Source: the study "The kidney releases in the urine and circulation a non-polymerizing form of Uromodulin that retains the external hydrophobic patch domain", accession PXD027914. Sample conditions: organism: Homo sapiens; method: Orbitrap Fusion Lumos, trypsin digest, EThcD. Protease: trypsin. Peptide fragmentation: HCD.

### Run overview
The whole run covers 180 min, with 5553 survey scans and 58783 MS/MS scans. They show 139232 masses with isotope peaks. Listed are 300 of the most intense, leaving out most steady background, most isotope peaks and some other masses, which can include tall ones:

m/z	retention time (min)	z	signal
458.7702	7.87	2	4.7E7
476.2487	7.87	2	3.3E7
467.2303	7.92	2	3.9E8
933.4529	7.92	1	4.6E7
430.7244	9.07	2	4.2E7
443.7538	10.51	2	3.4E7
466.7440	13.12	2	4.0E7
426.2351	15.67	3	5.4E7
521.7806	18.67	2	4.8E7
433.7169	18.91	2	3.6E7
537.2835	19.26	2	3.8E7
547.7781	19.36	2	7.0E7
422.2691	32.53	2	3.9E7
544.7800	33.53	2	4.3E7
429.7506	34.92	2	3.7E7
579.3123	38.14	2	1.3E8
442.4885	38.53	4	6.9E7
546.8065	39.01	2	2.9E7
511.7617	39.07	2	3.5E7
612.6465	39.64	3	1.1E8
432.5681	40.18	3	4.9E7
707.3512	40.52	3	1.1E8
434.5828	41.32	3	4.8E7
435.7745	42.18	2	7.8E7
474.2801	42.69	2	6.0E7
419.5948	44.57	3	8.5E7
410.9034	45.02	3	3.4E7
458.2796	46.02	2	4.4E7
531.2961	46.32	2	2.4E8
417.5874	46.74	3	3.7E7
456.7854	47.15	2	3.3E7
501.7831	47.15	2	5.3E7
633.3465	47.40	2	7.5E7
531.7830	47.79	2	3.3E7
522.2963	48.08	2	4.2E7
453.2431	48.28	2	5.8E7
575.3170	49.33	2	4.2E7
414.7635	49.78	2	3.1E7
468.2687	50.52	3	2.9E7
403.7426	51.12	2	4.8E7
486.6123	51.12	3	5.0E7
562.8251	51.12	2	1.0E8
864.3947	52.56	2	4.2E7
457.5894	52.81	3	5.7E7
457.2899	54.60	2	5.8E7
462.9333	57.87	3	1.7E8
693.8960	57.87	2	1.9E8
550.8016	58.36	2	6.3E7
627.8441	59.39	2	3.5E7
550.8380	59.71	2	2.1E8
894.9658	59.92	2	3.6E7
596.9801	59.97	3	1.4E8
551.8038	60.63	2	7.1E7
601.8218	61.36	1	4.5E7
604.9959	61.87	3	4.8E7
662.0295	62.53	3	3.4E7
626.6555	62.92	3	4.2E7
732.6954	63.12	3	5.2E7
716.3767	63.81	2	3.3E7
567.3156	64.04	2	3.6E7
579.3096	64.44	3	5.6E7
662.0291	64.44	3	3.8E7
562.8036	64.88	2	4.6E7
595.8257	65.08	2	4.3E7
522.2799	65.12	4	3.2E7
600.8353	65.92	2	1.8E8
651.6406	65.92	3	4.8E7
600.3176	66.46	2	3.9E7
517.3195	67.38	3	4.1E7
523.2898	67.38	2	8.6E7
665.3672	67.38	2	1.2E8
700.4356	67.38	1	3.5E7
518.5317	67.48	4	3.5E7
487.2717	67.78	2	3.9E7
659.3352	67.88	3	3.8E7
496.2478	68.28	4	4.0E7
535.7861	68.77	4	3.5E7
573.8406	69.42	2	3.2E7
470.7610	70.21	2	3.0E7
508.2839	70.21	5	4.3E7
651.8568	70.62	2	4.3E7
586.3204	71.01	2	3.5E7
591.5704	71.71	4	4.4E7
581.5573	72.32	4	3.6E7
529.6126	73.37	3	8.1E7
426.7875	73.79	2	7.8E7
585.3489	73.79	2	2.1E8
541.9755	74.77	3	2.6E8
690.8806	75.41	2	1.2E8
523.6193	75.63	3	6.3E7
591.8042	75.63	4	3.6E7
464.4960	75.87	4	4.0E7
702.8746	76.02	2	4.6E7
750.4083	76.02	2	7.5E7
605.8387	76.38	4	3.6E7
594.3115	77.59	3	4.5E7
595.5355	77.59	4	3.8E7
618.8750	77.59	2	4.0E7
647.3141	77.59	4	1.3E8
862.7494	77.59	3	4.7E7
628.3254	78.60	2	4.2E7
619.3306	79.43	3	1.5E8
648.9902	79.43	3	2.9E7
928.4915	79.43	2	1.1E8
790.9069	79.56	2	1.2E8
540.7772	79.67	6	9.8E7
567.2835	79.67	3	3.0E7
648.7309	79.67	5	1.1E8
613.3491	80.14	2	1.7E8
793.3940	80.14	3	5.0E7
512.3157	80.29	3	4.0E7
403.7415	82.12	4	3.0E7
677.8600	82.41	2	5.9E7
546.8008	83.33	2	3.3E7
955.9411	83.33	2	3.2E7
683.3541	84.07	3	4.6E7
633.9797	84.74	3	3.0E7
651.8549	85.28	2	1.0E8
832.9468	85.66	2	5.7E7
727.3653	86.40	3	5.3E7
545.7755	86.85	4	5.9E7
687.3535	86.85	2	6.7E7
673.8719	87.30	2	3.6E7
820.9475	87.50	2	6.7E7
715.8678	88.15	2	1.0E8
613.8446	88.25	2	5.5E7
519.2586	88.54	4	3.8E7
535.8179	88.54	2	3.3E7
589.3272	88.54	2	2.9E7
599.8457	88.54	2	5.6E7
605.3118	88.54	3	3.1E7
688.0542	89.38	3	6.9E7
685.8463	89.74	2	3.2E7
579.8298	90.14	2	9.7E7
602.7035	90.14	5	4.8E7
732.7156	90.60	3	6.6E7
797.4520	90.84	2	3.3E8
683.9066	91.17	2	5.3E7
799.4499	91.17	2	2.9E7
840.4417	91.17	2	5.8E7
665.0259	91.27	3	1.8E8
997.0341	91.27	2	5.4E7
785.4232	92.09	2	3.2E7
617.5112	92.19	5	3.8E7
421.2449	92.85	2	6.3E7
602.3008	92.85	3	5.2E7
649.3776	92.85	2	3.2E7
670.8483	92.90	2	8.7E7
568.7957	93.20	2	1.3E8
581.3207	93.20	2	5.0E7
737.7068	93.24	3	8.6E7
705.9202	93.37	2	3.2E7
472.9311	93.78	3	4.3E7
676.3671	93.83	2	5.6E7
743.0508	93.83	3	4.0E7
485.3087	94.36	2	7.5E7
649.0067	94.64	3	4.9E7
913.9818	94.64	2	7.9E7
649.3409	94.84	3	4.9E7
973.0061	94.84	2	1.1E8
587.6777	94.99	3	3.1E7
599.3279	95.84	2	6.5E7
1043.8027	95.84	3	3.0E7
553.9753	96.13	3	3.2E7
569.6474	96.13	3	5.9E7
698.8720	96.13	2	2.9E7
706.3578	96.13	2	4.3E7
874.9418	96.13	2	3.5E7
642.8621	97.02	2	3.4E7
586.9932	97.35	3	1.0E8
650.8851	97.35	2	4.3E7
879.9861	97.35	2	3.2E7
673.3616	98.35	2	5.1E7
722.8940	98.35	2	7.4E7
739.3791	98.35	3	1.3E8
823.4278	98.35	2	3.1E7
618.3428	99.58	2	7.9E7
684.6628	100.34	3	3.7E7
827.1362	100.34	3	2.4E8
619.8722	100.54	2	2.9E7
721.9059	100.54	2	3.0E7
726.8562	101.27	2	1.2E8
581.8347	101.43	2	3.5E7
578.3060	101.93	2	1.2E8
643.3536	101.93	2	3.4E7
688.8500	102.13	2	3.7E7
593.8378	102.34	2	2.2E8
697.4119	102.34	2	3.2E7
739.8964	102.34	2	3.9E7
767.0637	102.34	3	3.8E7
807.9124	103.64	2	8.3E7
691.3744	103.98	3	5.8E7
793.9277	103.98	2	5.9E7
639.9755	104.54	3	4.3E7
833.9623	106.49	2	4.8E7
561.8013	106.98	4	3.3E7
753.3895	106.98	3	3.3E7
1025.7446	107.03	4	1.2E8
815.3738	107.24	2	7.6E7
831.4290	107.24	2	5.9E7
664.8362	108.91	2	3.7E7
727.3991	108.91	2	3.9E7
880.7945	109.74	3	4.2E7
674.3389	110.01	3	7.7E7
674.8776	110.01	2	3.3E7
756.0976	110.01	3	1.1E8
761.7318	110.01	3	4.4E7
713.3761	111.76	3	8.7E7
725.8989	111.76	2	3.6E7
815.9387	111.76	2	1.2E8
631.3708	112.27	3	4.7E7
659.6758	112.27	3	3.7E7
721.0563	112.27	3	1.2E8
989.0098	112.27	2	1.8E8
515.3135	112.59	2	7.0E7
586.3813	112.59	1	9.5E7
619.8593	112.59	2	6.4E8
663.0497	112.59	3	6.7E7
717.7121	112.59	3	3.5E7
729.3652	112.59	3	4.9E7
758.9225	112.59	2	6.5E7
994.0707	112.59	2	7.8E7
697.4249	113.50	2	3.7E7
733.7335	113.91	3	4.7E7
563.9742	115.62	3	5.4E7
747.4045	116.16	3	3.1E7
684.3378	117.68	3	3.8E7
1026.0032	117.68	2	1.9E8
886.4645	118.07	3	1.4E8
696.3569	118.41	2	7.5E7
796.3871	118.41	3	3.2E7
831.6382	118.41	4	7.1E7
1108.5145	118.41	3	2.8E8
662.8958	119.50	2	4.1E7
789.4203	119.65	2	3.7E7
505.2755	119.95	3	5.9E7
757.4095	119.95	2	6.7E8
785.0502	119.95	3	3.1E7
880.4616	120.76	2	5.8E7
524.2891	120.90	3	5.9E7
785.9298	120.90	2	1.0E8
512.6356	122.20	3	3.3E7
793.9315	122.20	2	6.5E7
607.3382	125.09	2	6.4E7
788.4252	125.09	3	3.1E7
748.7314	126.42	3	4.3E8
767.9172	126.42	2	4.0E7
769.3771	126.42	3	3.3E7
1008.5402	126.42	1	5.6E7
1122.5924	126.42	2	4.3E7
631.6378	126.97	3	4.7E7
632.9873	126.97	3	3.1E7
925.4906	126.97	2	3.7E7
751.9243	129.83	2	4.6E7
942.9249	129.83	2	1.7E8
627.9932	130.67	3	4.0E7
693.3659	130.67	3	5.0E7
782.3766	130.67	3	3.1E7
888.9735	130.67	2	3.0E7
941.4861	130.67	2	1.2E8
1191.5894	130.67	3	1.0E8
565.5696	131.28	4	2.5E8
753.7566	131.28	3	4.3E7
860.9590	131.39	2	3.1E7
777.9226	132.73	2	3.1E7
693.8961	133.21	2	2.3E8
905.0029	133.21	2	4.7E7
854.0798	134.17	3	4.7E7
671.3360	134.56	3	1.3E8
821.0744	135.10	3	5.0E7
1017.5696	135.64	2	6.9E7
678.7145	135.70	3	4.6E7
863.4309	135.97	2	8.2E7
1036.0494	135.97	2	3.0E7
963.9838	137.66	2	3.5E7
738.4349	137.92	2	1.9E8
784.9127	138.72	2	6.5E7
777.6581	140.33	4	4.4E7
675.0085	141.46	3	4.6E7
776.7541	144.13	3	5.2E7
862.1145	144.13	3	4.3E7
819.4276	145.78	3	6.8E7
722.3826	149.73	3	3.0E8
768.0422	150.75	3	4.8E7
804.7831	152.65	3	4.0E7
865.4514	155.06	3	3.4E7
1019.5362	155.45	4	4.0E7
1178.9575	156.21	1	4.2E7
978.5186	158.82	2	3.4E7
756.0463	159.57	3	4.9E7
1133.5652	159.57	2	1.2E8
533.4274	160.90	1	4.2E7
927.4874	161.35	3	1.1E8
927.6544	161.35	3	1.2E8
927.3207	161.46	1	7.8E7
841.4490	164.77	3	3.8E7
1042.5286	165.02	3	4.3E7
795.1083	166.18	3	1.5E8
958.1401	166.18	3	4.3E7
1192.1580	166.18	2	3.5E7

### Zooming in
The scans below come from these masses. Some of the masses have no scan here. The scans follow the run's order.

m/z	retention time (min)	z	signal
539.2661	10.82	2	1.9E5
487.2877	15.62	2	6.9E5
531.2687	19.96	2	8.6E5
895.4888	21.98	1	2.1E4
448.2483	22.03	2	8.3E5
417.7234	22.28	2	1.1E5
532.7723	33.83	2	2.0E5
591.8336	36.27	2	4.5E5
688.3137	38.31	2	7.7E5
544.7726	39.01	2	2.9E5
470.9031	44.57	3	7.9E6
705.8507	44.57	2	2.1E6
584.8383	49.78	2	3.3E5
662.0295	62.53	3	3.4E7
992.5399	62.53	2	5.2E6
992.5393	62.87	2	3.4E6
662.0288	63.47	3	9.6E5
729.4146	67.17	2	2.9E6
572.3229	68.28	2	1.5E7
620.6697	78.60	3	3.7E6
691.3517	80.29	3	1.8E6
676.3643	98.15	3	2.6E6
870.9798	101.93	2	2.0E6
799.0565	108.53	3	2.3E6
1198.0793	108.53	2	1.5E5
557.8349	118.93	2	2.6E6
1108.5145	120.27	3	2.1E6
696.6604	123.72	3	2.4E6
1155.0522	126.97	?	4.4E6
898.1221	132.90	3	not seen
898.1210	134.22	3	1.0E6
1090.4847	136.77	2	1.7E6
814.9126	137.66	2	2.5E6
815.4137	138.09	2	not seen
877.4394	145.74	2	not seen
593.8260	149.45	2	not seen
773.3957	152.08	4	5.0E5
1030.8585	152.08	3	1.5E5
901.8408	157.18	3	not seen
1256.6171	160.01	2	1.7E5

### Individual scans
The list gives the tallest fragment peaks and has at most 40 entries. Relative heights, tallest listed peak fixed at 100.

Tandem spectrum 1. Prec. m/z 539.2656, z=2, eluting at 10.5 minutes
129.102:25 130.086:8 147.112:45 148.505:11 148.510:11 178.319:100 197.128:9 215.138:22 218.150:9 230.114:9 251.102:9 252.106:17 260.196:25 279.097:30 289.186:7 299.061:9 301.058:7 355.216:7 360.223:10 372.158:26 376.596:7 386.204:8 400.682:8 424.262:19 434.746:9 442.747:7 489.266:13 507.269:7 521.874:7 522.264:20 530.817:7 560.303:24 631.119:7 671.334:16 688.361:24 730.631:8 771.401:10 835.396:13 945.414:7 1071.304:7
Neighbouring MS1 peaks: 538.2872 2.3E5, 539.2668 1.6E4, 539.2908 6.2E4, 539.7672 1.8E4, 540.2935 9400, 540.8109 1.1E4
Top hit: EIM[Oxidation]QAEAAAK (99%)
Peaks accounted for: y1 147.112, y2 218.150, y3 289.186, y4 360.223, y5 489.266, y6 560.303, y7 688.361, y8 835.396, y1-H2O 129.102, y1-NH3 130.086, y7-NH3 671.334, y8-CH4SO 771.401, b3-H2O 372.158, a2 215.138, precursor-CH4SO++ 507.269

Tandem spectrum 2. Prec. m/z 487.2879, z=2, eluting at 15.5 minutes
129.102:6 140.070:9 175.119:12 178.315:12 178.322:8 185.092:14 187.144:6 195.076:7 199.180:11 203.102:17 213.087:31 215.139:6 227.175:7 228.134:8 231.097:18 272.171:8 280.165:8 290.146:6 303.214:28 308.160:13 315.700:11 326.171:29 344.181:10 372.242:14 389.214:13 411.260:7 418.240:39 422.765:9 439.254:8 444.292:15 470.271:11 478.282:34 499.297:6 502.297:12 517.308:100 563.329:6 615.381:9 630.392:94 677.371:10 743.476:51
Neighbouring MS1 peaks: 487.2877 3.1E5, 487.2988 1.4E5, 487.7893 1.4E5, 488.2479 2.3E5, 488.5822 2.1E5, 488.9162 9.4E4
Top hit: ETLLVDRK (99%)
Peaks accounted for: y2 303.214, y3 418.240, y4 517.308, y5 630.392, y5++ 315.700, y6 743.476, y6++ 372.242, y7++ 422.765, b2 231.097, b3 344.181, y1-H2O 129.102, y4-H2O 499.297, b2-H2O 213.087, b3-H2O 326.171, b4-H2O 439.254, a2 203.102, precursor-H2O++ 478.282, TL-CO internal 187.144, LL-CO internal 199.180, TL internal 215.139, LL internal 227.175

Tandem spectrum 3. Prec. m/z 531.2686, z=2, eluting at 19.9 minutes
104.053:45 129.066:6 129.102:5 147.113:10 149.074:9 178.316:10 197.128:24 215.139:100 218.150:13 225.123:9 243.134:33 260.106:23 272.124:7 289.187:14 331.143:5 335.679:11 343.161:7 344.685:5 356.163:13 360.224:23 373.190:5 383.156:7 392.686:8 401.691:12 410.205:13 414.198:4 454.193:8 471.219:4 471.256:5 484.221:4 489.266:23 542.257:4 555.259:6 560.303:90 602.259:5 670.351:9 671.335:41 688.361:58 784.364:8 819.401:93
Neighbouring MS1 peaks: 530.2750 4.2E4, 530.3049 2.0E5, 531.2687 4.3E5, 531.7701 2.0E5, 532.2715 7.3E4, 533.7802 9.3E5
Against scan 1, the neutral mass is about 15.99 Da lighter. Shared peaks include that scan's y1, y2, y3, y4, y5, y6 and y7. Moved by the same mass: that scan's y8 to 819.401.
Top hit: EIMQAEAAAK (99%)
Peaks accounted for: y1 147.113, y2 218.150, y3 289.187, y4 360.224, y5 489.266, y6 560.303, y7 688.361, y7++ 344.685, y8 819.401, y8++ 410.205, b2 243.134, y1-H2O 129.102, y5-H2O 471.256, y7-H2O 670.351, y7-NH3 671.335, y7-H2O++ 335.679, y8-NH3++ 401.691, b2-H2O 225.123, b3-H2O 356.163, b4-H2O 484.221, b5-H2O 555.259, a2 215.139, MQ internal 260.106, AEA internal 272.124, MQA internal 331.143, AEAA internal 343.161, IMQ internal 373.190, imm. M 104.053

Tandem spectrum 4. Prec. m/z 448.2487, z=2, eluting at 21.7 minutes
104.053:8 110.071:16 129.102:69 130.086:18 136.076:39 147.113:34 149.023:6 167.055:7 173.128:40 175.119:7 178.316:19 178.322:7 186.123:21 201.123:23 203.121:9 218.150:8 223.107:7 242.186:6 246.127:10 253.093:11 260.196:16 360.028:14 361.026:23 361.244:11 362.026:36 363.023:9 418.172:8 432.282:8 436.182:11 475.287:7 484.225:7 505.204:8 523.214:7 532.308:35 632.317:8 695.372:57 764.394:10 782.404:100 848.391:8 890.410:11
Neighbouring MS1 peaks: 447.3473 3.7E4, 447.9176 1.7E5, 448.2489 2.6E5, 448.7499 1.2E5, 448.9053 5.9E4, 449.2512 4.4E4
Top hit: ISYGNTIK (99%)
Peaks accounted for: y1 147.113, y2 260.196, y3 361.244, y4 475.287, y5 532.308, y6 695.372, y7 782.404, b2 201.123, y1-H2O 129.102, y1-NH3 130.086, y2-H2O 242.186, y7-H2O 764.394, a2 173.128, YGNT internal 436.182, imm. Y 136.076

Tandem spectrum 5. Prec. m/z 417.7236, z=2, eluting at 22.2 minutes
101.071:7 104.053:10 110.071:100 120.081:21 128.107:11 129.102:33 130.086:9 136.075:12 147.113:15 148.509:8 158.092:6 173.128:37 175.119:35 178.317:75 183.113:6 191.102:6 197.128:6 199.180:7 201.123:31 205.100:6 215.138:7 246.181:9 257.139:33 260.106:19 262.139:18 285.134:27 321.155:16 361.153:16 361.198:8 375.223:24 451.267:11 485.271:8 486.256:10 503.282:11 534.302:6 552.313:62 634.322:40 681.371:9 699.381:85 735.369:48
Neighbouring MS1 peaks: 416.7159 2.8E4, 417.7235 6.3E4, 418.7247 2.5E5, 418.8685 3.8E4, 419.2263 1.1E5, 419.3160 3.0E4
Top hit: VTMQLDK (99%)
Peaks accounted for: y1 147.113, y2 262.139, y3 375.223, y4 503.282, y5 634.322, y6 735.369, b2 201.123, y1-H2O 129.102, y1-NH3 130.086, y4-H2O 485.271, y4-NH3 486.256, b2-H2O 183.113, a2 173.128, TMQ internal 361.153, imm. Q 101.071, imm. M 104.053

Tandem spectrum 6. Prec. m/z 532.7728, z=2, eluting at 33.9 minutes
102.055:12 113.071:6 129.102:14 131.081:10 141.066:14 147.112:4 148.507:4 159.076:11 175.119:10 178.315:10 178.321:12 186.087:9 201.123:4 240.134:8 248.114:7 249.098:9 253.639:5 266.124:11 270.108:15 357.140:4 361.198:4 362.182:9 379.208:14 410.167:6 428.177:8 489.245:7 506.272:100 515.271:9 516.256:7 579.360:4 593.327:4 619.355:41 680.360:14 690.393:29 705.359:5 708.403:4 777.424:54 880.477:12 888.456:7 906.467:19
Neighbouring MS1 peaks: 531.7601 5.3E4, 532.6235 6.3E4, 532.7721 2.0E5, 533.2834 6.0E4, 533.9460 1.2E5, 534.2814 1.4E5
Top hit: GTESALPYAR (99%)
Peaks accounted for: y1 175.119, y4 506.272, y5 619.355, y6 690.393, y7 777.424, y8 906.467, b2 159.076, y4-NH3 489.245, y8-H2O 888.456, b2-H2O 141.066, b3-H2O 270.108, b4-H2O 357.140, b5-H2O 428.177, a2 131.081, imm. E 102.055

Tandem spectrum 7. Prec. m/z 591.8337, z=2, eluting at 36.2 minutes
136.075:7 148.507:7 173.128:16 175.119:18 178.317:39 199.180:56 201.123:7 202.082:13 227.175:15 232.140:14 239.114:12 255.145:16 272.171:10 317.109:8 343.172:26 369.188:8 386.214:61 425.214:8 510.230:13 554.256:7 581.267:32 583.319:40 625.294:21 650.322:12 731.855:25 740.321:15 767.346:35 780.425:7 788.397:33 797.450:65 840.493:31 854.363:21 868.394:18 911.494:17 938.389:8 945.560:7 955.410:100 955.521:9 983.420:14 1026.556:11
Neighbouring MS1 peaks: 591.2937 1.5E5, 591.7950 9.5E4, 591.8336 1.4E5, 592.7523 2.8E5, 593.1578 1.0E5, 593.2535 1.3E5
Top hit: RADLLLDNPR (99%)
Peaks accounted for: y1 175.119, y2 272.171, y3 386.214, y7 840.493, y8 955.521, y9 1026.556, b3 343.172, b7 797.450, b8 911.494, y2-NH3 255.145, y3-NH3 369.188, b7-NH3 780.425, precursor-NH3++ 583.319
Another precursor seems to contribute: SNDTWAYDGR (2+, m/z 592.75): b2 202.082, y2 232.140, b3 317.109, y4 510.230, y5 581.267, y6 767.346, y7 868.394, y8 983.420

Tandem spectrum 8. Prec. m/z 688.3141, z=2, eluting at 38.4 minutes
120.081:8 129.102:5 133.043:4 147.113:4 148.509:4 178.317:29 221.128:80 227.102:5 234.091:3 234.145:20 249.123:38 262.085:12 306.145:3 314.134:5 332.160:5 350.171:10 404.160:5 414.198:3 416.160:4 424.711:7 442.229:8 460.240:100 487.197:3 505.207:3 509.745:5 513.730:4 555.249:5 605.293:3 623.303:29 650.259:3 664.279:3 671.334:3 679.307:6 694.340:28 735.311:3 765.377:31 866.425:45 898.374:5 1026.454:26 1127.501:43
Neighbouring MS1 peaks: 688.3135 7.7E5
Top hit: DLNGVSYYNDSK picked at isotope +1 (30%)
Peaks accounted for: y1 147.113, y2 234.145, b9 1026.454, y1-H2O 129.102, precursor-NH3++ 679.307

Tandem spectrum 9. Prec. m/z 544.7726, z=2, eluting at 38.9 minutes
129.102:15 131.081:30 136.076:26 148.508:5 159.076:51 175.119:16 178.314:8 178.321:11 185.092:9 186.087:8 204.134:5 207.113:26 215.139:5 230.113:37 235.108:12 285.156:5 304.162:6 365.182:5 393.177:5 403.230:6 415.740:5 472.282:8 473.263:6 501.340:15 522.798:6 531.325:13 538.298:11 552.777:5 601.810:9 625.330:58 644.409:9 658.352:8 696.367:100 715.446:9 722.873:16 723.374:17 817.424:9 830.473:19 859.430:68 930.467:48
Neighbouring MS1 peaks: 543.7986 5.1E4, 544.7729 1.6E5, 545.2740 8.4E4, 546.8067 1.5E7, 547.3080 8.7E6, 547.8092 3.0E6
Top hit: SAAYASSYLR (99%)
Peaks accounted for: y1 175.119, y4 538.298, y5 625.330, y6 696.367, y7 859.430, y8 930.467, b2 159.076, b3 230.113, b4 393.177, y5-H2O++ 304.162, a2 131.081, a4 365.182, AY-CO internal 207.113, AY internal 235.108, imm. Y 136.076

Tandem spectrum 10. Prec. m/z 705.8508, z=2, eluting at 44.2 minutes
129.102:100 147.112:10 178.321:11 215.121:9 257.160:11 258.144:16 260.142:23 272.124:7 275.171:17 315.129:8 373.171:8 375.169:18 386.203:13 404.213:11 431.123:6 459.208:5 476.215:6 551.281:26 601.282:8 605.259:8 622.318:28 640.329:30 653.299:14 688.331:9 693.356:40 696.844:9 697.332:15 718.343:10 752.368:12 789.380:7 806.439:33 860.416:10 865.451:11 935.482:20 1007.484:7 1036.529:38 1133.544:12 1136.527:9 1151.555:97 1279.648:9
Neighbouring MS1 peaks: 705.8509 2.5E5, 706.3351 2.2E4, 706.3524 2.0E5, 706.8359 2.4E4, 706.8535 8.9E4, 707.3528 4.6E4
Top hit: MKDTELAAFEQK (99%)
Peaks accounted for: y1 147.112, y2 275.171, y3 404.213, y4 551.281, y5 622.318, y6 693.356, y7 806.439, y8 935.482, y9 1036.529, y10 1151.555, y11 1279.648, y11++ 640.329, b2 260.142, b3 375.169, b4 476.215, b5 605.259, b6 718.343, b7 789.380, b8 860.416, b9 1007.484, b10 1136.527, y1-H2O 129.102, y2-H2O 257.160, y2-NH3 258.144, y3-H2O 386.203, y10-H2O 1133.544, precursor-H2O++ 696.844, precursor-NH3++ 697.332, DTEL internal 459.208

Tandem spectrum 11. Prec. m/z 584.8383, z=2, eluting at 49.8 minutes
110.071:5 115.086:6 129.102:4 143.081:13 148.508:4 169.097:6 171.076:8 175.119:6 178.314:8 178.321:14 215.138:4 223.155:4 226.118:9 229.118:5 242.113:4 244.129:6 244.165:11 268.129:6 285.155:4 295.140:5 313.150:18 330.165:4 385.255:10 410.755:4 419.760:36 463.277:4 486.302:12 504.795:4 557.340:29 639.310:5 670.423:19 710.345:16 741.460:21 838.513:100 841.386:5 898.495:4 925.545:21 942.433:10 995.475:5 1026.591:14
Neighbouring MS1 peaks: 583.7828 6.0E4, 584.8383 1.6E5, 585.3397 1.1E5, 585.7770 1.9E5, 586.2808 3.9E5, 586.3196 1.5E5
Top hit: AATSPALATPLR (99%)
Peaks accounted for: y1 175.119, y3 385.255, y4 486.302, y5 557.340, y6 670.423, y7 741.460, y8 838.513, y8++ 419.760, y9 925.545, y9++ 463.277, y10 1026.591, b2 143.081, b3 244.129, y8-H2O++ 410.755, y10-H2O++ 504.795, b3-H2O 226.118, b4-H2O 313.150, a2 115.086, PA internal 169.097
Another precursor seems to contribute: LDTMASDVYR (2+, m/z 585.78): b2 229.118, b3 330.165, y5 639.310, y6 710.345, y7 841.386, y8 942.433

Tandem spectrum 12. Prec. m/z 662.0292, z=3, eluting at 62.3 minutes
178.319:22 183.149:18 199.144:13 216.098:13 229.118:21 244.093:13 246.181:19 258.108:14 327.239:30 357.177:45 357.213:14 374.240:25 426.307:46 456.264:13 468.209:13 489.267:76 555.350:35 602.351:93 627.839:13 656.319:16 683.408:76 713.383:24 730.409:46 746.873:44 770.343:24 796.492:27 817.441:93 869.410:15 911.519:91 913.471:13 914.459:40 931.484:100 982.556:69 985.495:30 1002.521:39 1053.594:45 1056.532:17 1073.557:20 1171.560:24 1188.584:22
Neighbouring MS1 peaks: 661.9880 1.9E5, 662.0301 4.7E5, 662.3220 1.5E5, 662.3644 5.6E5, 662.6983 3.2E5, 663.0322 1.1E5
Top hit: KVVVEQLDAANSQIDQVK (99%)
Peaks accounted for: y2 246.181, y3 374.240, y4 489.267, y5 602.351, y6 730.409, y7 817.441, y8 931.484, y9 1002.521, y10 1073.557, y11 1188.584, b3 327.239, b4 426.307, b5 555.350, b6 683.408, b7 796.492, b8 911.519, b8++ 456.264, b9 982.556, b10 1053.594, b12++ 627.839, y3-NH3 357.213, y6-NH3 713.383, y8-H2O 913.471, y8-NH3 914.459, y9-NH3 985.495, y10-NH3 1056.532, y11-NH3 1171.560, VV internal 199.144, SQ internal 216.098, VE internal 229.118, DQ internal 244.093, EQ internal 258.108, VEQ internal 357.177

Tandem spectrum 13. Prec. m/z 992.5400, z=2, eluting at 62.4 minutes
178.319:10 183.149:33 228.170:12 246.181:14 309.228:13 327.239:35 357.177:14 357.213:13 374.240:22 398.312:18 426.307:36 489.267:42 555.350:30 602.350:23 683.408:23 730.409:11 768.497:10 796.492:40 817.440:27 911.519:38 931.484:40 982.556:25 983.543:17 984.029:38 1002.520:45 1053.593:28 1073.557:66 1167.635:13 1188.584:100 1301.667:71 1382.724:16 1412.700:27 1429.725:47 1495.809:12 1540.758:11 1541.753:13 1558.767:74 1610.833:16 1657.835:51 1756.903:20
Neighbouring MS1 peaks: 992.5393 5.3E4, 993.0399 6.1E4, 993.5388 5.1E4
The same neutral mass as scan 12, at another charge and at about the same time. The peaks in common include scan 12's y4, y5, y6, y7, y8, y9, y10 and y11.
Top hit: KVVVEQLDAANSQIDQVK (99%)
Peaks accounted for: y2 246.181, y3 374.240, y4 489.267, y5 602.350, y6 730.409, y7 817.440, y8 931.484, y9 1002.520, y10 1073.557, y11 1188.584, y12 1301.667, y13 1429.725, y14 1558.767, y15 1657.835, y16 1756.903, b2 228.170, b3 327.239, b4 426.307, b5 555.350, b6 683.408, b7 796.492, b8 911.519, b9 982.556, b10 1053.593, b11 1167.635, b13 1382.724, b14 1495.809, b15 1610.833, y3-NH3 357.213, y13-NH3 1412.700, y14-H2O 1540.758, y14-NH3 1541.753, b3-H2O 309.228, a4 398.312, a7 768.497, precursor-NH3++ 984.029, VEQ internal 357.177

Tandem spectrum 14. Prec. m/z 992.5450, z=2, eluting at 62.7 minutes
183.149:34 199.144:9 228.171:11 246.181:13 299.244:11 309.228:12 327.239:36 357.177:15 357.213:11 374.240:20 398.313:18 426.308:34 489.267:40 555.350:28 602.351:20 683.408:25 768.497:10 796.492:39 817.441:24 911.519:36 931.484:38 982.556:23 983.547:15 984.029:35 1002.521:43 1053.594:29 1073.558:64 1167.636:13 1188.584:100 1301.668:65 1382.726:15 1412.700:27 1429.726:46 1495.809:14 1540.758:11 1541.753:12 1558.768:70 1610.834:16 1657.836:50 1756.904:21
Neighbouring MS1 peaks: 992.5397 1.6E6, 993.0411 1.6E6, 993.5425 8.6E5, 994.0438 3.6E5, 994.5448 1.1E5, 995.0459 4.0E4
The same neutral mass as scan 12, at another charge and at about the same time. Shared peaks include that scan's y3, y4, y5, y7, y8, y9, y10 and y11.
Top hit: KVVVEQLDAANSQIDQVK (99%)
Peaks accounted for: y2 246.181, y3 374.240, y4 489.267, y5 602.351, y7 817.441, y8 931.484, y9 1002.521, y10 1073.558, y11 1188.584, y12 1301.668, y13 1429.726, y14 1558.768, y15 1657.836, y16 1756.904, b2 228.171, b3 327.239, b4 426.308, b5 555.350, b6 683.408, b7 796.492, b8 911.519, b9 982.556, b10 1053.594, b11 1167.636, b13 1382.726, b14 1495.809, b15 1610.834, y3-NH3 357.213, y13-NH3 1412.700, y14-H2O 1540.758, y14-NH3 1541.753, b3-H2O 309.228, a3 299.244, a4 398.313, a7 768.497, precursor-NH3++ 984.029, VV internal 199.144, VEQ internal 357.177

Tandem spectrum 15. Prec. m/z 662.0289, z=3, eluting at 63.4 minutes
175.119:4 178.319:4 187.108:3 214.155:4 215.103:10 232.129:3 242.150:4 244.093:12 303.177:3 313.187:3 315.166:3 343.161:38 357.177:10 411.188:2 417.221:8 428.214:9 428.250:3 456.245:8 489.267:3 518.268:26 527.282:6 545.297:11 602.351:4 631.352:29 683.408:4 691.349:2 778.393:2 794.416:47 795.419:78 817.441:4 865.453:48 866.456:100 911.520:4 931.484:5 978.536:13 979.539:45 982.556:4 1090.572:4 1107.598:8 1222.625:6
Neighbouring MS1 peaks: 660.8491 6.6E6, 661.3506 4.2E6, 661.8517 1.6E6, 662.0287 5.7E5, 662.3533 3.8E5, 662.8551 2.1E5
Same neutral mass as scan 13, in a different charge state. Recurring here: that scan's b6, b8, b9, y4, y5, y7 and y8.
Top hit: KVVVEQLDAANSQIDQVK (90%)
Peaks accounted for: y4 489.267, y5 602.351, y7 817.441, y8 931.484, b6 683.408, b8 911.520, b9 982.556
Another precursor seems to contribute: VDQLAYLTNQR (2+, m/z 660.85): y1 175.119, b2 215.103, y2 303.177, b3 343.161, y3 417.221, b4 456.245, y4 518.268, b5 527.282, y5 631.352, y6 794.416, y7 865.453, y8 978.536

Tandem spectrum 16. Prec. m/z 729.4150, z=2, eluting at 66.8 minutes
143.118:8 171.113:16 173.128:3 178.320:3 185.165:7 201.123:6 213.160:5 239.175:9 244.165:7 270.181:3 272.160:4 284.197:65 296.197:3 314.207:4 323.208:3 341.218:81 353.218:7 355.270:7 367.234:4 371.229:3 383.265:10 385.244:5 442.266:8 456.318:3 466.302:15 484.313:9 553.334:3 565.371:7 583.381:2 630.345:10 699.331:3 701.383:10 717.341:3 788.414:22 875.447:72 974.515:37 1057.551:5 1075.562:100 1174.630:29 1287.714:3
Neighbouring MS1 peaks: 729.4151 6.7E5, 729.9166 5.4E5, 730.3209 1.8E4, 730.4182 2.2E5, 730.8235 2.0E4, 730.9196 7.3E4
Top hit: no peptide assigned

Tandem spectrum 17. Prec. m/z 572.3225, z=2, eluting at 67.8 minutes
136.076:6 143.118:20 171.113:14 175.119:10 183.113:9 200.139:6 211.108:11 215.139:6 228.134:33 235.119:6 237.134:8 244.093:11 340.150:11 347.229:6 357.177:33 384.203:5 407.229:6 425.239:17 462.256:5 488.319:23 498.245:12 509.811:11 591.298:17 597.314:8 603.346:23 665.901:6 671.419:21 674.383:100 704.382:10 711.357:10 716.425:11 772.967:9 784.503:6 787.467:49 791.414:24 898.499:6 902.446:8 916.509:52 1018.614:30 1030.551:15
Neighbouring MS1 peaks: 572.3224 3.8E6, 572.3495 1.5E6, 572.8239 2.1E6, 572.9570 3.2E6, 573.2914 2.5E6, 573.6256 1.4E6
Top hit: LNEIADTVLR (99%)
Peaks accounted for: y1 175.119, y4 488.319, y5 603.346, y6 674.383, y7 787.467, y8 916.509, y9 1030.551, b2 228.134, b3 357.177, y8-H2O 898.499, b2-NH3 211.108, b3-NH3 340.150, a2 200.139, NE internal 244.093
Another precursor seems to contribute: VHFNVGGSQSIEDSLK (3+, m/z 572.96): b2 237.134, y3 347.229, b3 384.203, y4 462.256, b4 498.245, y5 591.298, b5 597.314, y6 704.382, b7 711.357, y7 791.414

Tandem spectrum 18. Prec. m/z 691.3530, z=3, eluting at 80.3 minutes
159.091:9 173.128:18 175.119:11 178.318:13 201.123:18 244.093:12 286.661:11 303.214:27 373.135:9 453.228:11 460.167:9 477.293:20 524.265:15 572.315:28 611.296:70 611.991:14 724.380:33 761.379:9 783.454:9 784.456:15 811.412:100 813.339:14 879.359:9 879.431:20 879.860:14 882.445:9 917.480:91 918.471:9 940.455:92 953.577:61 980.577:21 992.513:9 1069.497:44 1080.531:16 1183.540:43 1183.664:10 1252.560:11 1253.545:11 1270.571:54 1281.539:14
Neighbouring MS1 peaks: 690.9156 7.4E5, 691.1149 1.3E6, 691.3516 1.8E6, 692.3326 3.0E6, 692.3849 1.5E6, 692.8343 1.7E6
Top hit: none found
Part of the spectrum fits: ISNEESISAMFR (2+, m/z 692.33): y1 175.119, b2 201.123, y3 453.228, y4 524.265, y5 611.296, y6 724.380, y7 811.412, y8 940.455, y9 1069.497, y10 1183.540, y11 1270.571

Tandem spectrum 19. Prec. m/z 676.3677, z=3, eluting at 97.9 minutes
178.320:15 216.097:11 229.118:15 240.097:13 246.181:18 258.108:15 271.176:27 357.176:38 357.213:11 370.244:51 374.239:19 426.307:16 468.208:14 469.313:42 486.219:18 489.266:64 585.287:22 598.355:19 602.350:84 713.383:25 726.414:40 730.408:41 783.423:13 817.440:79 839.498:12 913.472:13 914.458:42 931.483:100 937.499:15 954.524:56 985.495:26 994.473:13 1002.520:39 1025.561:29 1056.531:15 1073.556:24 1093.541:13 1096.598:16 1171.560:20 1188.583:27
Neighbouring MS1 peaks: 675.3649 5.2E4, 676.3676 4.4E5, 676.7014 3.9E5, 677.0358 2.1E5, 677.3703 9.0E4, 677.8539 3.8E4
Relative to scan 14, this peptide measures about 43.01 Da heavier. Shared peaks include scan 14's y3, y4, y5, y7, y8, y9, y10 and y11. Moved by the same mass: that scan's b2 to 271.176, b3 to 370.244, b4 to 469.313, b5 to 598.355, b6 to 726.414.
Top hit: [Carbamyl]-KVVVEQLDAANSQIDQVK (90%)
Peaks accounted for: y2 246.181, y3 374.239, y4 489.266, y5 602.350, y6 730.408, y7 817.440, y8 931.483, y9 1002.520, y10 1073.556, y11 1188.583, b2 271.176, b3 370.244, b4 469.313, b5 598.355, b6 726.414, b7 839.498, b8 954.524, b9 1025.561, b10 1096.598, y3-NH3 357.213, y8-H2O 913.472, y8-NH3 914.458, y9-NH3 985.495, y10-NH3 1056.531, y11-NH3 1171.560, b8-NH3 937.499, SQ internal 216.097, VE internal 229.118, EQ-H2O internal 240.097, EQ internal 258.108, VEQ internal 357.176, EQLD internal 486.219

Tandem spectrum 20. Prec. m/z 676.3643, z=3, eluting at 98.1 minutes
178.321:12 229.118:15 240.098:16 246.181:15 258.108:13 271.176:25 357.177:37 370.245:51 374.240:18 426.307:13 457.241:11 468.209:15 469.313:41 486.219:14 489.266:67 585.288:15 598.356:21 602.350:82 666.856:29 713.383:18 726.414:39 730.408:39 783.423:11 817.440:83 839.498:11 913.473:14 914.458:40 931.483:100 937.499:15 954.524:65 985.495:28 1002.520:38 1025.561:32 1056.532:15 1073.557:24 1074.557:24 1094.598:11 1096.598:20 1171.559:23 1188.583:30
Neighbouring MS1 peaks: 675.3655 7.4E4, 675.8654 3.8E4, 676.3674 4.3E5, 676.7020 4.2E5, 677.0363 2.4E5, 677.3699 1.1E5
Same precursor as scan 19 and at about the same time. Recurring here: scan 19's y4, y5, y6, y7, y8, y9, y10 and y11.
Top hit: [Carbamyl]-KVVVEQLDAANSQIDQVK (90%)
Peaks accounted for: y2 246.181, y3 374.240, y4 489.266, y5 602.350, y6 730.408, y7 817.440, y8 931.483, y9 1002.520, y10 1073.557, y11 1188.583, b2 271.176, b3 370.245, b4 469.313, b5 598.356, b6 726.414, b7 839.498, b8 954.524, b9 1025.561, b10 1096.598, y8-H2O 913.473, y8-NH3 914.458, y8-H2O++ 457.241, y9-NH3 985.495, y10-NH3 1056.532, y11-NH3 1171.559, b8-NH3 937.499, VE internal 229.118, EQ-H2O internal 240.098, EQ internal 258.108, VEQ internal 357.177, EQLD internal 486.219, y10 isotope 1074.557

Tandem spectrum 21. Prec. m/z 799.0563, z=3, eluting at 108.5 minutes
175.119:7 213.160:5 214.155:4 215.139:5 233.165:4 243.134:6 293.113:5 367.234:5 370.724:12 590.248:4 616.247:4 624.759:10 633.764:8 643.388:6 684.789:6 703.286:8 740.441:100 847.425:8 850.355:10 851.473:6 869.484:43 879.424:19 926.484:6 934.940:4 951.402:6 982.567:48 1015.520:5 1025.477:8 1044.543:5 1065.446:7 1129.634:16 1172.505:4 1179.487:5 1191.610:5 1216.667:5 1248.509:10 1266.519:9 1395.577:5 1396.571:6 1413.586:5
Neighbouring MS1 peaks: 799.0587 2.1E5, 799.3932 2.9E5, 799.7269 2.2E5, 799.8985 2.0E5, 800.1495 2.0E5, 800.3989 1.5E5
Top hit: IEC[Carbamidomethyl]HYFTNNSFLEPNQLIR (99%)
Peaks accounted for: y1 175.119, y5 643.388, y6 740.441, y6++ 370.724, y7 869.484, y8 982.567, y9 1129.634, y10 1216.667, b2 243.134, b5 703.286, b6 850.355, b7 951.402, b8 1065.446, b9 1179.487, b9++ 590.248, b10 1266.519, b10++ 633.764, b11 1413.586, y7-H2O 851.473, b10-H2O 1248.509, b10-H2O++ 624.759, b11-H2O 1395.577, b11-NH3 1396.571, a2 215.139

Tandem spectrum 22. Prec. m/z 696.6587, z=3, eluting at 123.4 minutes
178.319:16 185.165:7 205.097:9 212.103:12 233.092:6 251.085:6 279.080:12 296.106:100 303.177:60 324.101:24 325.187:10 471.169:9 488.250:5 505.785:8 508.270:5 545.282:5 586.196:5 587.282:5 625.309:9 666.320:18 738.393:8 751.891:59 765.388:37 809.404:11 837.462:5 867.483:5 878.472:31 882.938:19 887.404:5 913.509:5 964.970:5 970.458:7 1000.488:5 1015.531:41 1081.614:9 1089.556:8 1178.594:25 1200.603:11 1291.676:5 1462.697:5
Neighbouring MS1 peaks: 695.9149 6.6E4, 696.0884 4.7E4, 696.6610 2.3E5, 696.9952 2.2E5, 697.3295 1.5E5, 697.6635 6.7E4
Top hit: C[Carbamidomethyl]YFDPNLYHIVTFDQR (99%)
Peaks accounted for: y2 303.177, y5 666.320, y6 765.388, y7 878.472, y8 1015.531, y8++ 508.270, y9 1178.594, y10 1291.676, y12++ 751.891, y13++ 809.404, y14++ 882.938, b2 324.101, b3 471.169, b4 586.196, a2 296.106, PN internal 212.103, PNL internal 325.187, PNLY internal 488.250, PNLYH internal 625.309, PNLYHI internal 738.393

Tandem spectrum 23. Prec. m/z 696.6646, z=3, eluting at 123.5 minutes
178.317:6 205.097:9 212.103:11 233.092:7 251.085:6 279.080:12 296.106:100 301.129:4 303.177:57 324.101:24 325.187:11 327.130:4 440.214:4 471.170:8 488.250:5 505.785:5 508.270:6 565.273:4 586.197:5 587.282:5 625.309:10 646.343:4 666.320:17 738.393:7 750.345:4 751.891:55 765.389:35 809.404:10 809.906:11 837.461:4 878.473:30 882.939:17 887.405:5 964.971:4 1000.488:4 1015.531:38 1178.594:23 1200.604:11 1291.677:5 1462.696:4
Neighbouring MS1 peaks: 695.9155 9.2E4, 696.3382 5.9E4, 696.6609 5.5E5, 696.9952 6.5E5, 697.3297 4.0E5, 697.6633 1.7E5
Same precursor as scan 22 and at about the same time. Recurring here: that scan's y7, y8, y8++, y9, y10, y12++, y13++ and y14++.
Top hit: C[Carbamidomethyl]YFDPNLYHIVTFDQR (90%)
Peaks accounted for: y2 303.177, y4 565.273, y5 666.320, y6 765.389, y7 878.473, y8 1015.531, y8++ 508.270, y9 1178.594, y10 1291.677, y10++ 646.343, y12++ 751.891, y13++ 809.404, y14++ 882.939, b2 324.101, b3 471.170, b4 586.197, a2 296.106, PN internal 212.103, YH internal 301.129, PNL internal 325.187, DPN internal 327.130, DPNL internal 440.214, PNLY internal 488.250, PNLYH internal 625.309, PNLYHI internal 738.393, y13++ isotope 809.906

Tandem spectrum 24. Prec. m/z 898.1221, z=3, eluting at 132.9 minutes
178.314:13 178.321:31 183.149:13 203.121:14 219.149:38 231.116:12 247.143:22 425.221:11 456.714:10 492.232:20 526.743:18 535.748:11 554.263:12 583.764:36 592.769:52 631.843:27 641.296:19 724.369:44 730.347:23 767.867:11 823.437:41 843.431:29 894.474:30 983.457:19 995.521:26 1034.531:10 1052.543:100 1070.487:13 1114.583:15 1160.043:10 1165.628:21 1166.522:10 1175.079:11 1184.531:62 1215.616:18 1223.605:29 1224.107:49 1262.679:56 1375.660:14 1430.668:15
Top hit: VFPPGSTHSTFASNPLGTAVGLEMFK (90%)
Peaks accounted for: y3 425.221, y4 554.263, y6 724.369, y7 823.437, y8 894.474, y9 995.521, y10 1052.543, y11 1165.628, y12 1262.679, y12++ 631.843, y23++ 1175.079, y24++ 1223.605, b2 247.143, b14 1430.668, y10-H2O 1034.531, a2 219.149, y24++ isotope 1224.107

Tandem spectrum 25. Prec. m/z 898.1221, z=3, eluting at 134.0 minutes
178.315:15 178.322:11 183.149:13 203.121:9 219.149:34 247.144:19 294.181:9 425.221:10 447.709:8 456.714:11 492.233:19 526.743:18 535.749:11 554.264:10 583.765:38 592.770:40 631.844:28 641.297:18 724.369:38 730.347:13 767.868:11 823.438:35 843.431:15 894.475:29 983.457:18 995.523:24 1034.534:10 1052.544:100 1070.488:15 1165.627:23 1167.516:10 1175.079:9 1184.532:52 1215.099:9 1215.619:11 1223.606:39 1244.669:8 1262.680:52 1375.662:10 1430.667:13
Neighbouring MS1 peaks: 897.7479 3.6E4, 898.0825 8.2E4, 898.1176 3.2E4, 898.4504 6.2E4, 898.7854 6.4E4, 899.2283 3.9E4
The same precursor as scan 24. Shared peaks include that scan's y8, y9, y10, y11, y12, y12++, y23++ and y24++.
Top hit: VFPPGSTHSTFASNPLGTAVGLEMFK (90%)
Peaks accounted for: y2 294.181, y3 425.221, y4 554.264, y6 724.369, y7 823.438, y8 894.475, y9 995.523, y10 1052.544, y11 1165.627, y12 1262.680, y12++ 631.844, y23++ 1175.079, y24++ 1223.606, b2 247.144, b14 1430.667, y10-H2O 1034.534, y12-H2O 1244.669, y24-NH3++ 1215.099, a2 219.149

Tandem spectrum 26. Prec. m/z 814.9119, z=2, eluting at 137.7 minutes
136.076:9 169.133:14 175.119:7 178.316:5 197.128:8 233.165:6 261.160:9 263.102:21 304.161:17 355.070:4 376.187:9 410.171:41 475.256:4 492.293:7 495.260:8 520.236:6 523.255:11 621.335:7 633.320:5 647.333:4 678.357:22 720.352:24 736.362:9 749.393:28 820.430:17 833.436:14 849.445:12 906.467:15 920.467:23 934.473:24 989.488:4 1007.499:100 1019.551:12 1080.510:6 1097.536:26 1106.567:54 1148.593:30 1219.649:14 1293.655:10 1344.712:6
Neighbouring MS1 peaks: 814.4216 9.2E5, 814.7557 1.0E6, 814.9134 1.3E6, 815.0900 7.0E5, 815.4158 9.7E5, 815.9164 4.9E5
Top hit: FDFLVSSLSITDER (99%)
Peaks accounted for: y1 175.119, y2 304.161, y4 520.236, y5 633.320, y6 720.352, y7 833.436, y8 920.467, y9 1007.499, y10 1106.567, y11 1219.649, b2 263.102, b3 410.171, b4 523.255, y9-H2O 989.488, a4 495.260, FL-CO internal 233.165, FL internal 261.160, DFL internal 376.187, DFLV internal 475.256
Another precursor seems to contribute: AAIEVHDIGLEPVYNAAGELGFR (3+, m/z 814.42): y4 492.293, b6 621.335, y6 678.357, b7 736.362, y7 749.393, y8 820.430, b8 849.445, b9 906.467, y9 934.473, b10 1019.551, y10 1097.536, b11 1148.593, y12 1293.655, b13 1344.712

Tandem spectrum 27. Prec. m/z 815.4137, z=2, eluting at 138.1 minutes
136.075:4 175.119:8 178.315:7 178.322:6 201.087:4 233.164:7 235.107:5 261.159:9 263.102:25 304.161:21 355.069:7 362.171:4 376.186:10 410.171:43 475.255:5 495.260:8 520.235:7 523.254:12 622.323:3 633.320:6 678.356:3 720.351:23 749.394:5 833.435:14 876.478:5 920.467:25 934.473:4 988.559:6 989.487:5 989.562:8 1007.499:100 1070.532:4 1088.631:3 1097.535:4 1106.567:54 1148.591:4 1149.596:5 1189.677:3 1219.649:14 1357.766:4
Top hit: FDFLVSSLSITDER picked at isotope +1 (99%)
Peaks accounted for: y1 175.119, y2 304.161, y4 520.235, y5 633.320, y6 720.351, y7 833.435, y8 920.467, y9 1007.499, y10 1106.567, y11 1219.649, b2 263.102, b3 410.171, b4 523.254, b5 622.323, y9-H2O 989.487, a2 235.107, a4 495.260, FL-CO internal 233.164, FL internal 261.159, DFL internal 376.186, DFLV internal 475.255

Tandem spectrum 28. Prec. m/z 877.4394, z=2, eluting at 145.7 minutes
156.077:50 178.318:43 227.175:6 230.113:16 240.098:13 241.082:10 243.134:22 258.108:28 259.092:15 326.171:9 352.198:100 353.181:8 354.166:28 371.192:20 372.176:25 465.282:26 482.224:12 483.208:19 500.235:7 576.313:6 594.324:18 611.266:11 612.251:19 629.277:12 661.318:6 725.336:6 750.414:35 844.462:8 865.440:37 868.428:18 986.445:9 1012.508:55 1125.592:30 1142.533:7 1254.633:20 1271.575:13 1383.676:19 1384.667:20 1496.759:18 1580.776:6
Top hit: QELEELFDGVELPVH (99%)
Peaks accounted for: y1 156.077, y3 352.198, y4 465.282, y5 594.324, y7 750.414, y8 865.440, y9 1012.508, y10 1125.592, y11 1254.633, y12 1383.676, y13 1496.759, b2 258.108, b3 371.192, b4 500.235, b5 629.277, y5-H2O 576.313, b2-H2O 240.098, b2-NH3 241.082, b3-H2O 353.181, b3-NH3 354.166, b4-H2O 482.224, b4-NH3 483.208, b5-H2O 611.266, b5-NH3 612.251, b6-NH3 725.336, b8-H2O 986.445, b10-H2O 1142.533, b11-H2O 1271.575, b12-H2O 1384.667, b14-H2O 1580.776, a2 230.113, precursor-H2O++ 868.428, EL internal 243.134, EE internal 259.092, ELE internal 372.176

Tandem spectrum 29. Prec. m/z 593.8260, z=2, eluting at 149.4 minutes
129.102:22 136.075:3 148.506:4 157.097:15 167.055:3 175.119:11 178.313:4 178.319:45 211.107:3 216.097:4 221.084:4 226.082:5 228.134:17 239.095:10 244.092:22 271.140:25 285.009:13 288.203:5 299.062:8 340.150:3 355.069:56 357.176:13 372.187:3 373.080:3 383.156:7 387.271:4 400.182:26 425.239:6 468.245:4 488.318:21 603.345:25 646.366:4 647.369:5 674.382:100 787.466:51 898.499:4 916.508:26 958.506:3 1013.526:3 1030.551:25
Relative to scan 17, this peptide measures about 43.01 Da heavier. The peaks in common include scan 17's y1, y4, y5, y6, y7, y8 and y9. Moved by the same mass: that scan's b2 to 271.140, b3 to 400.182.
Top hit: [Carbamyl]-LNEIADTVLR (85%)
Peaks accounted for: y1 175.119, y2 288.203, y3 387.271, y4 488.318, y5 603.345, y6 674.382, y7 787.466, y8 916.508, y9 1030.551, b1 157.097, b2 271.140, b3 400.182, y8-H2O 898.499, y9-NH3 1013.526, b3-NH3 383.156, a1 129.102, a3 372.187, NE-CO internal 216.097, NE-H2O internal 226.082, NE internal 244.092, NEI internal 357.176

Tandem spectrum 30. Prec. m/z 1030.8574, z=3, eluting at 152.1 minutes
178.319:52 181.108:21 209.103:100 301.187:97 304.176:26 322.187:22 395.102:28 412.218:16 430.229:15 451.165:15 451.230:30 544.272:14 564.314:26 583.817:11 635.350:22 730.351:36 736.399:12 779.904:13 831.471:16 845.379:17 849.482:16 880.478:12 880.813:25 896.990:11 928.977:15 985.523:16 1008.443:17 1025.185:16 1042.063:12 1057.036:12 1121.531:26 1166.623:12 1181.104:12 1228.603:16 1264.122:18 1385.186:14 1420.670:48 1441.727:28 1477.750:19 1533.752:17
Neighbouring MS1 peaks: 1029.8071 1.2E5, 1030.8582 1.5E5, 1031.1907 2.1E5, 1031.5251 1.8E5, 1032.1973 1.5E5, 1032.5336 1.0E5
Top hit: HAIELATLLDQNTHLGEIIYDWNEPGK (99%)
Peaks accounted for: y3 301.187, y4 430.229, y5 544.272, y6 730.351, y7 845.379, y8 1008.443, y9 1121.531, y12 1420.670, y13 1533.752, y21++ 1228.603, y22++ 1264.122, y24++ 1385.186, y25++ 1441.727, b2 209.103, b3 322.187, b4 451.230, b5 564.314, b6 635.350, b7 736.399, b8 849.482, b17++ 928.977, b18++ 985.523, b19++ 1042.063, b21++ 1181.104, y4-H2O 412.218, b3-H2O 304.176, b8-H2O 831.471, a2 181.108, precursor-NH3+++ 1025.185

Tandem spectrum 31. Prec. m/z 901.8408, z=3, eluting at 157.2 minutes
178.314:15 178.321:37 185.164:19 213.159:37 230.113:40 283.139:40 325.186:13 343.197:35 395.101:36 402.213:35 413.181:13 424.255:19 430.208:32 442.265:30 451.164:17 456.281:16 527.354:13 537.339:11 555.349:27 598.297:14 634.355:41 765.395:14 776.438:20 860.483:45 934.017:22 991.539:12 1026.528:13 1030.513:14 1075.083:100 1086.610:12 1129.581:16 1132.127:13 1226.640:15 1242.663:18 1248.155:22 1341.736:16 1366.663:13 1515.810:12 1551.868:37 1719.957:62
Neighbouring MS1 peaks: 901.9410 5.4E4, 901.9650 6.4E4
Top hit: VLTQLPANFPAPIVLVQHMPAAFTK (50%) / VLTQLPANFPAPLVLVQHMPAAFTK (50%)
The sequence fits with Ile and with Leu.
Peaks accounted for (best match): y6 634.355, y7 765.395, y9 1030.513, y10 1129.581, y11 1242.663, y12 1341.736, y14 1551.868, y14++ 776.438, y16 1719.957, y16++ 860.483, y17++ 934.017, y20++ 1075.083, b2 213.159, b4 442.265, b5 555.349, b4-H2O 424.255, b5-H2O 537.339, a2 185.164, a5 527.354, TQ internal 230.113, PAN internal 283.139, LTQ-H2O internal 325.186, LTQ internal 343.197, PANF internal 430.208, LTQL internal 456.281, PANFPA internal 598.297

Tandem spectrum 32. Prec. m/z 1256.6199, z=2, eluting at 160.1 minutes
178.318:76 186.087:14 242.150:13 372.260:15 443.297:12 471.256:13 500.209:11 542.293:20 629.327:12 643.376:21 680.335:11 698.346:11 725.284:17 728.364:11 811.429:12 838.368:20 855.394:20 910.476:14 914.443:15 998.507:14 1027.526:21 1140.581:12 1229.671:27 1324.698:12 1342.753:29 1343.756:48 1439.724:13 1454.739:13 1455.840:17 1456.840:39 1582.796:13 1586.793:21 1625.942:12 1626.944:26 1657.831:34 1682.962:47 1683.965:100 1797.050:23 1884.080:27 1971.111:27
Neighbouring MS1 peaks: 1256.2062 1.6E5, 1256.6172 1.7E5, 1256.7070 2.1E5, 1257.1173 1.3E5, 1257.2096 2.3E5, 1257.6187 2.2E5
Top hit: GQGEQQNIAFDALAAHLATC[Carbamidomethyl]IVQG (90%)
Peaks accounted for: y9 998.507, y11 1140.581, y13 1324.698, y14 1439.724, y15 1586.793, y16 1657.831, b2 186.087, b5 500.209, b8 855.394, b7-NH3 725.284, b8-NH3 838.368
Another precursor seems to contribute: SALQAASSIGGLILTTEAAIAEAPKK (2+, m/z 1256.21): y3 372.260, y4 443.297, b5 471.256, b6 542.293, b7 629.327, y6 643.376, y12 1229.671, y13 1342.753, y14 1455.840, y16 1625.942, y17 1682.962

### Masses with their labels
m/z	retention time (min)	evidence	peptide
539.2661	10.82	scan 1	EIM[Oxidation]QAEAAAK
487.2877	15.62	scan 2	ETLLVDRK
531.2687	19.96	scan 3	EIMQAEAAAK
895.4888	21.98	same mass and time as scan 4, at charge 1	ISYGNTIK
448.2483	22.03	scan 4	ISYGNTIK
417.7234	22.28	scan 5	VTMQLDK
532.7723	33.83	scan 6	GTESALPYAR
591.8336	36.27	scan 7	RADLLLDNPR
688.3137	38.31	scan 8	DLNGVSYYNDSK picked at isotope +1 (only a guess)
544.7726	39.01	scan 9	SAAYASSYLR
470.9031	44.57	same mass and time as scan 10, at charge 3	MKDTELAAFEQK
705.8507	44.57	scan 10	MKDTELAAFEQK
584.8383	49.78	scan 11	AATSPALATPLR
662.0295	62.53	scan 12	KVVVEQLDAANSQIDQVK
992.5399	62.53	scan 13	KVVVEQLDAANSQIDQVK
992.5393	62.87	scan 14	KVVVEQLDAANSQIDQVK
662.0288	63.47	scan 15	KVVVEQLDAANSQIDQVK
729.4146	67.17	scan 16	unknown
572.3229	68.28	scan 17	LNEIADTVLR
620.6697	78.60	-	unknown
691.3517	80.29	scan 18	unknown
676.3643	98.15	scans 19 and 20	[Carbamyl]-KVVVEQLDAANSQIDQVK
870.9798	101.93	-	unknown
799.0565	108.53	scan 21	IEC[Carbamidomethyl]HYFTNNSFLEPNQLIR
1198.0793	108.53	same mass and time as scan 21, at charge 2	IEC[Carbamidomethyl]HYFTNNSFLEPNQLIR
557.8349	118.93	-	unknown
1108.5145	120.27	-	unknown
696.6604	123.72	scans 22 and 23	C[Carbamidomethyl]YFDPNLYHIVTFDQR
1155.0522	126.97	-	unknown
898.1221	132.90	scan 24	VFPPGSTHSTFASNPLGTAVGLEMFK
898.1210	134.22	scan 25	VFPPGSTHSTFASNPLGTAVGLEMFK
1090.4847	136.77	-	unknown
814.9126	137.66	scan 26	FDFLVSSLSITDER
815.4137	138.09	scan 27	FDFLVSSLSITDER picked at isotope +1
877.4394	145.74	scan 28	QELEELFDGVELPVH
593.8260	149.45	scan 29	[Carbamyl]-LNEIADTVLR
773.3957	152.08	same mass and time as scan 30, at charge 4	HAIELATLLDQNTHLGEIIYDWNEPGK
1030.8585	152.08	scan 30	HAIELATLLDQNTHLGEIIYDWNEPGK
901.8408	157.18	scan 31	VLTQLPANFPAPIVLVQHMPAAFTK (I or L uncertain)
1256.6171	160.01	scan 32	GQGEQQNIAFDALAAHLATC[Carbamidomethyl]IVQG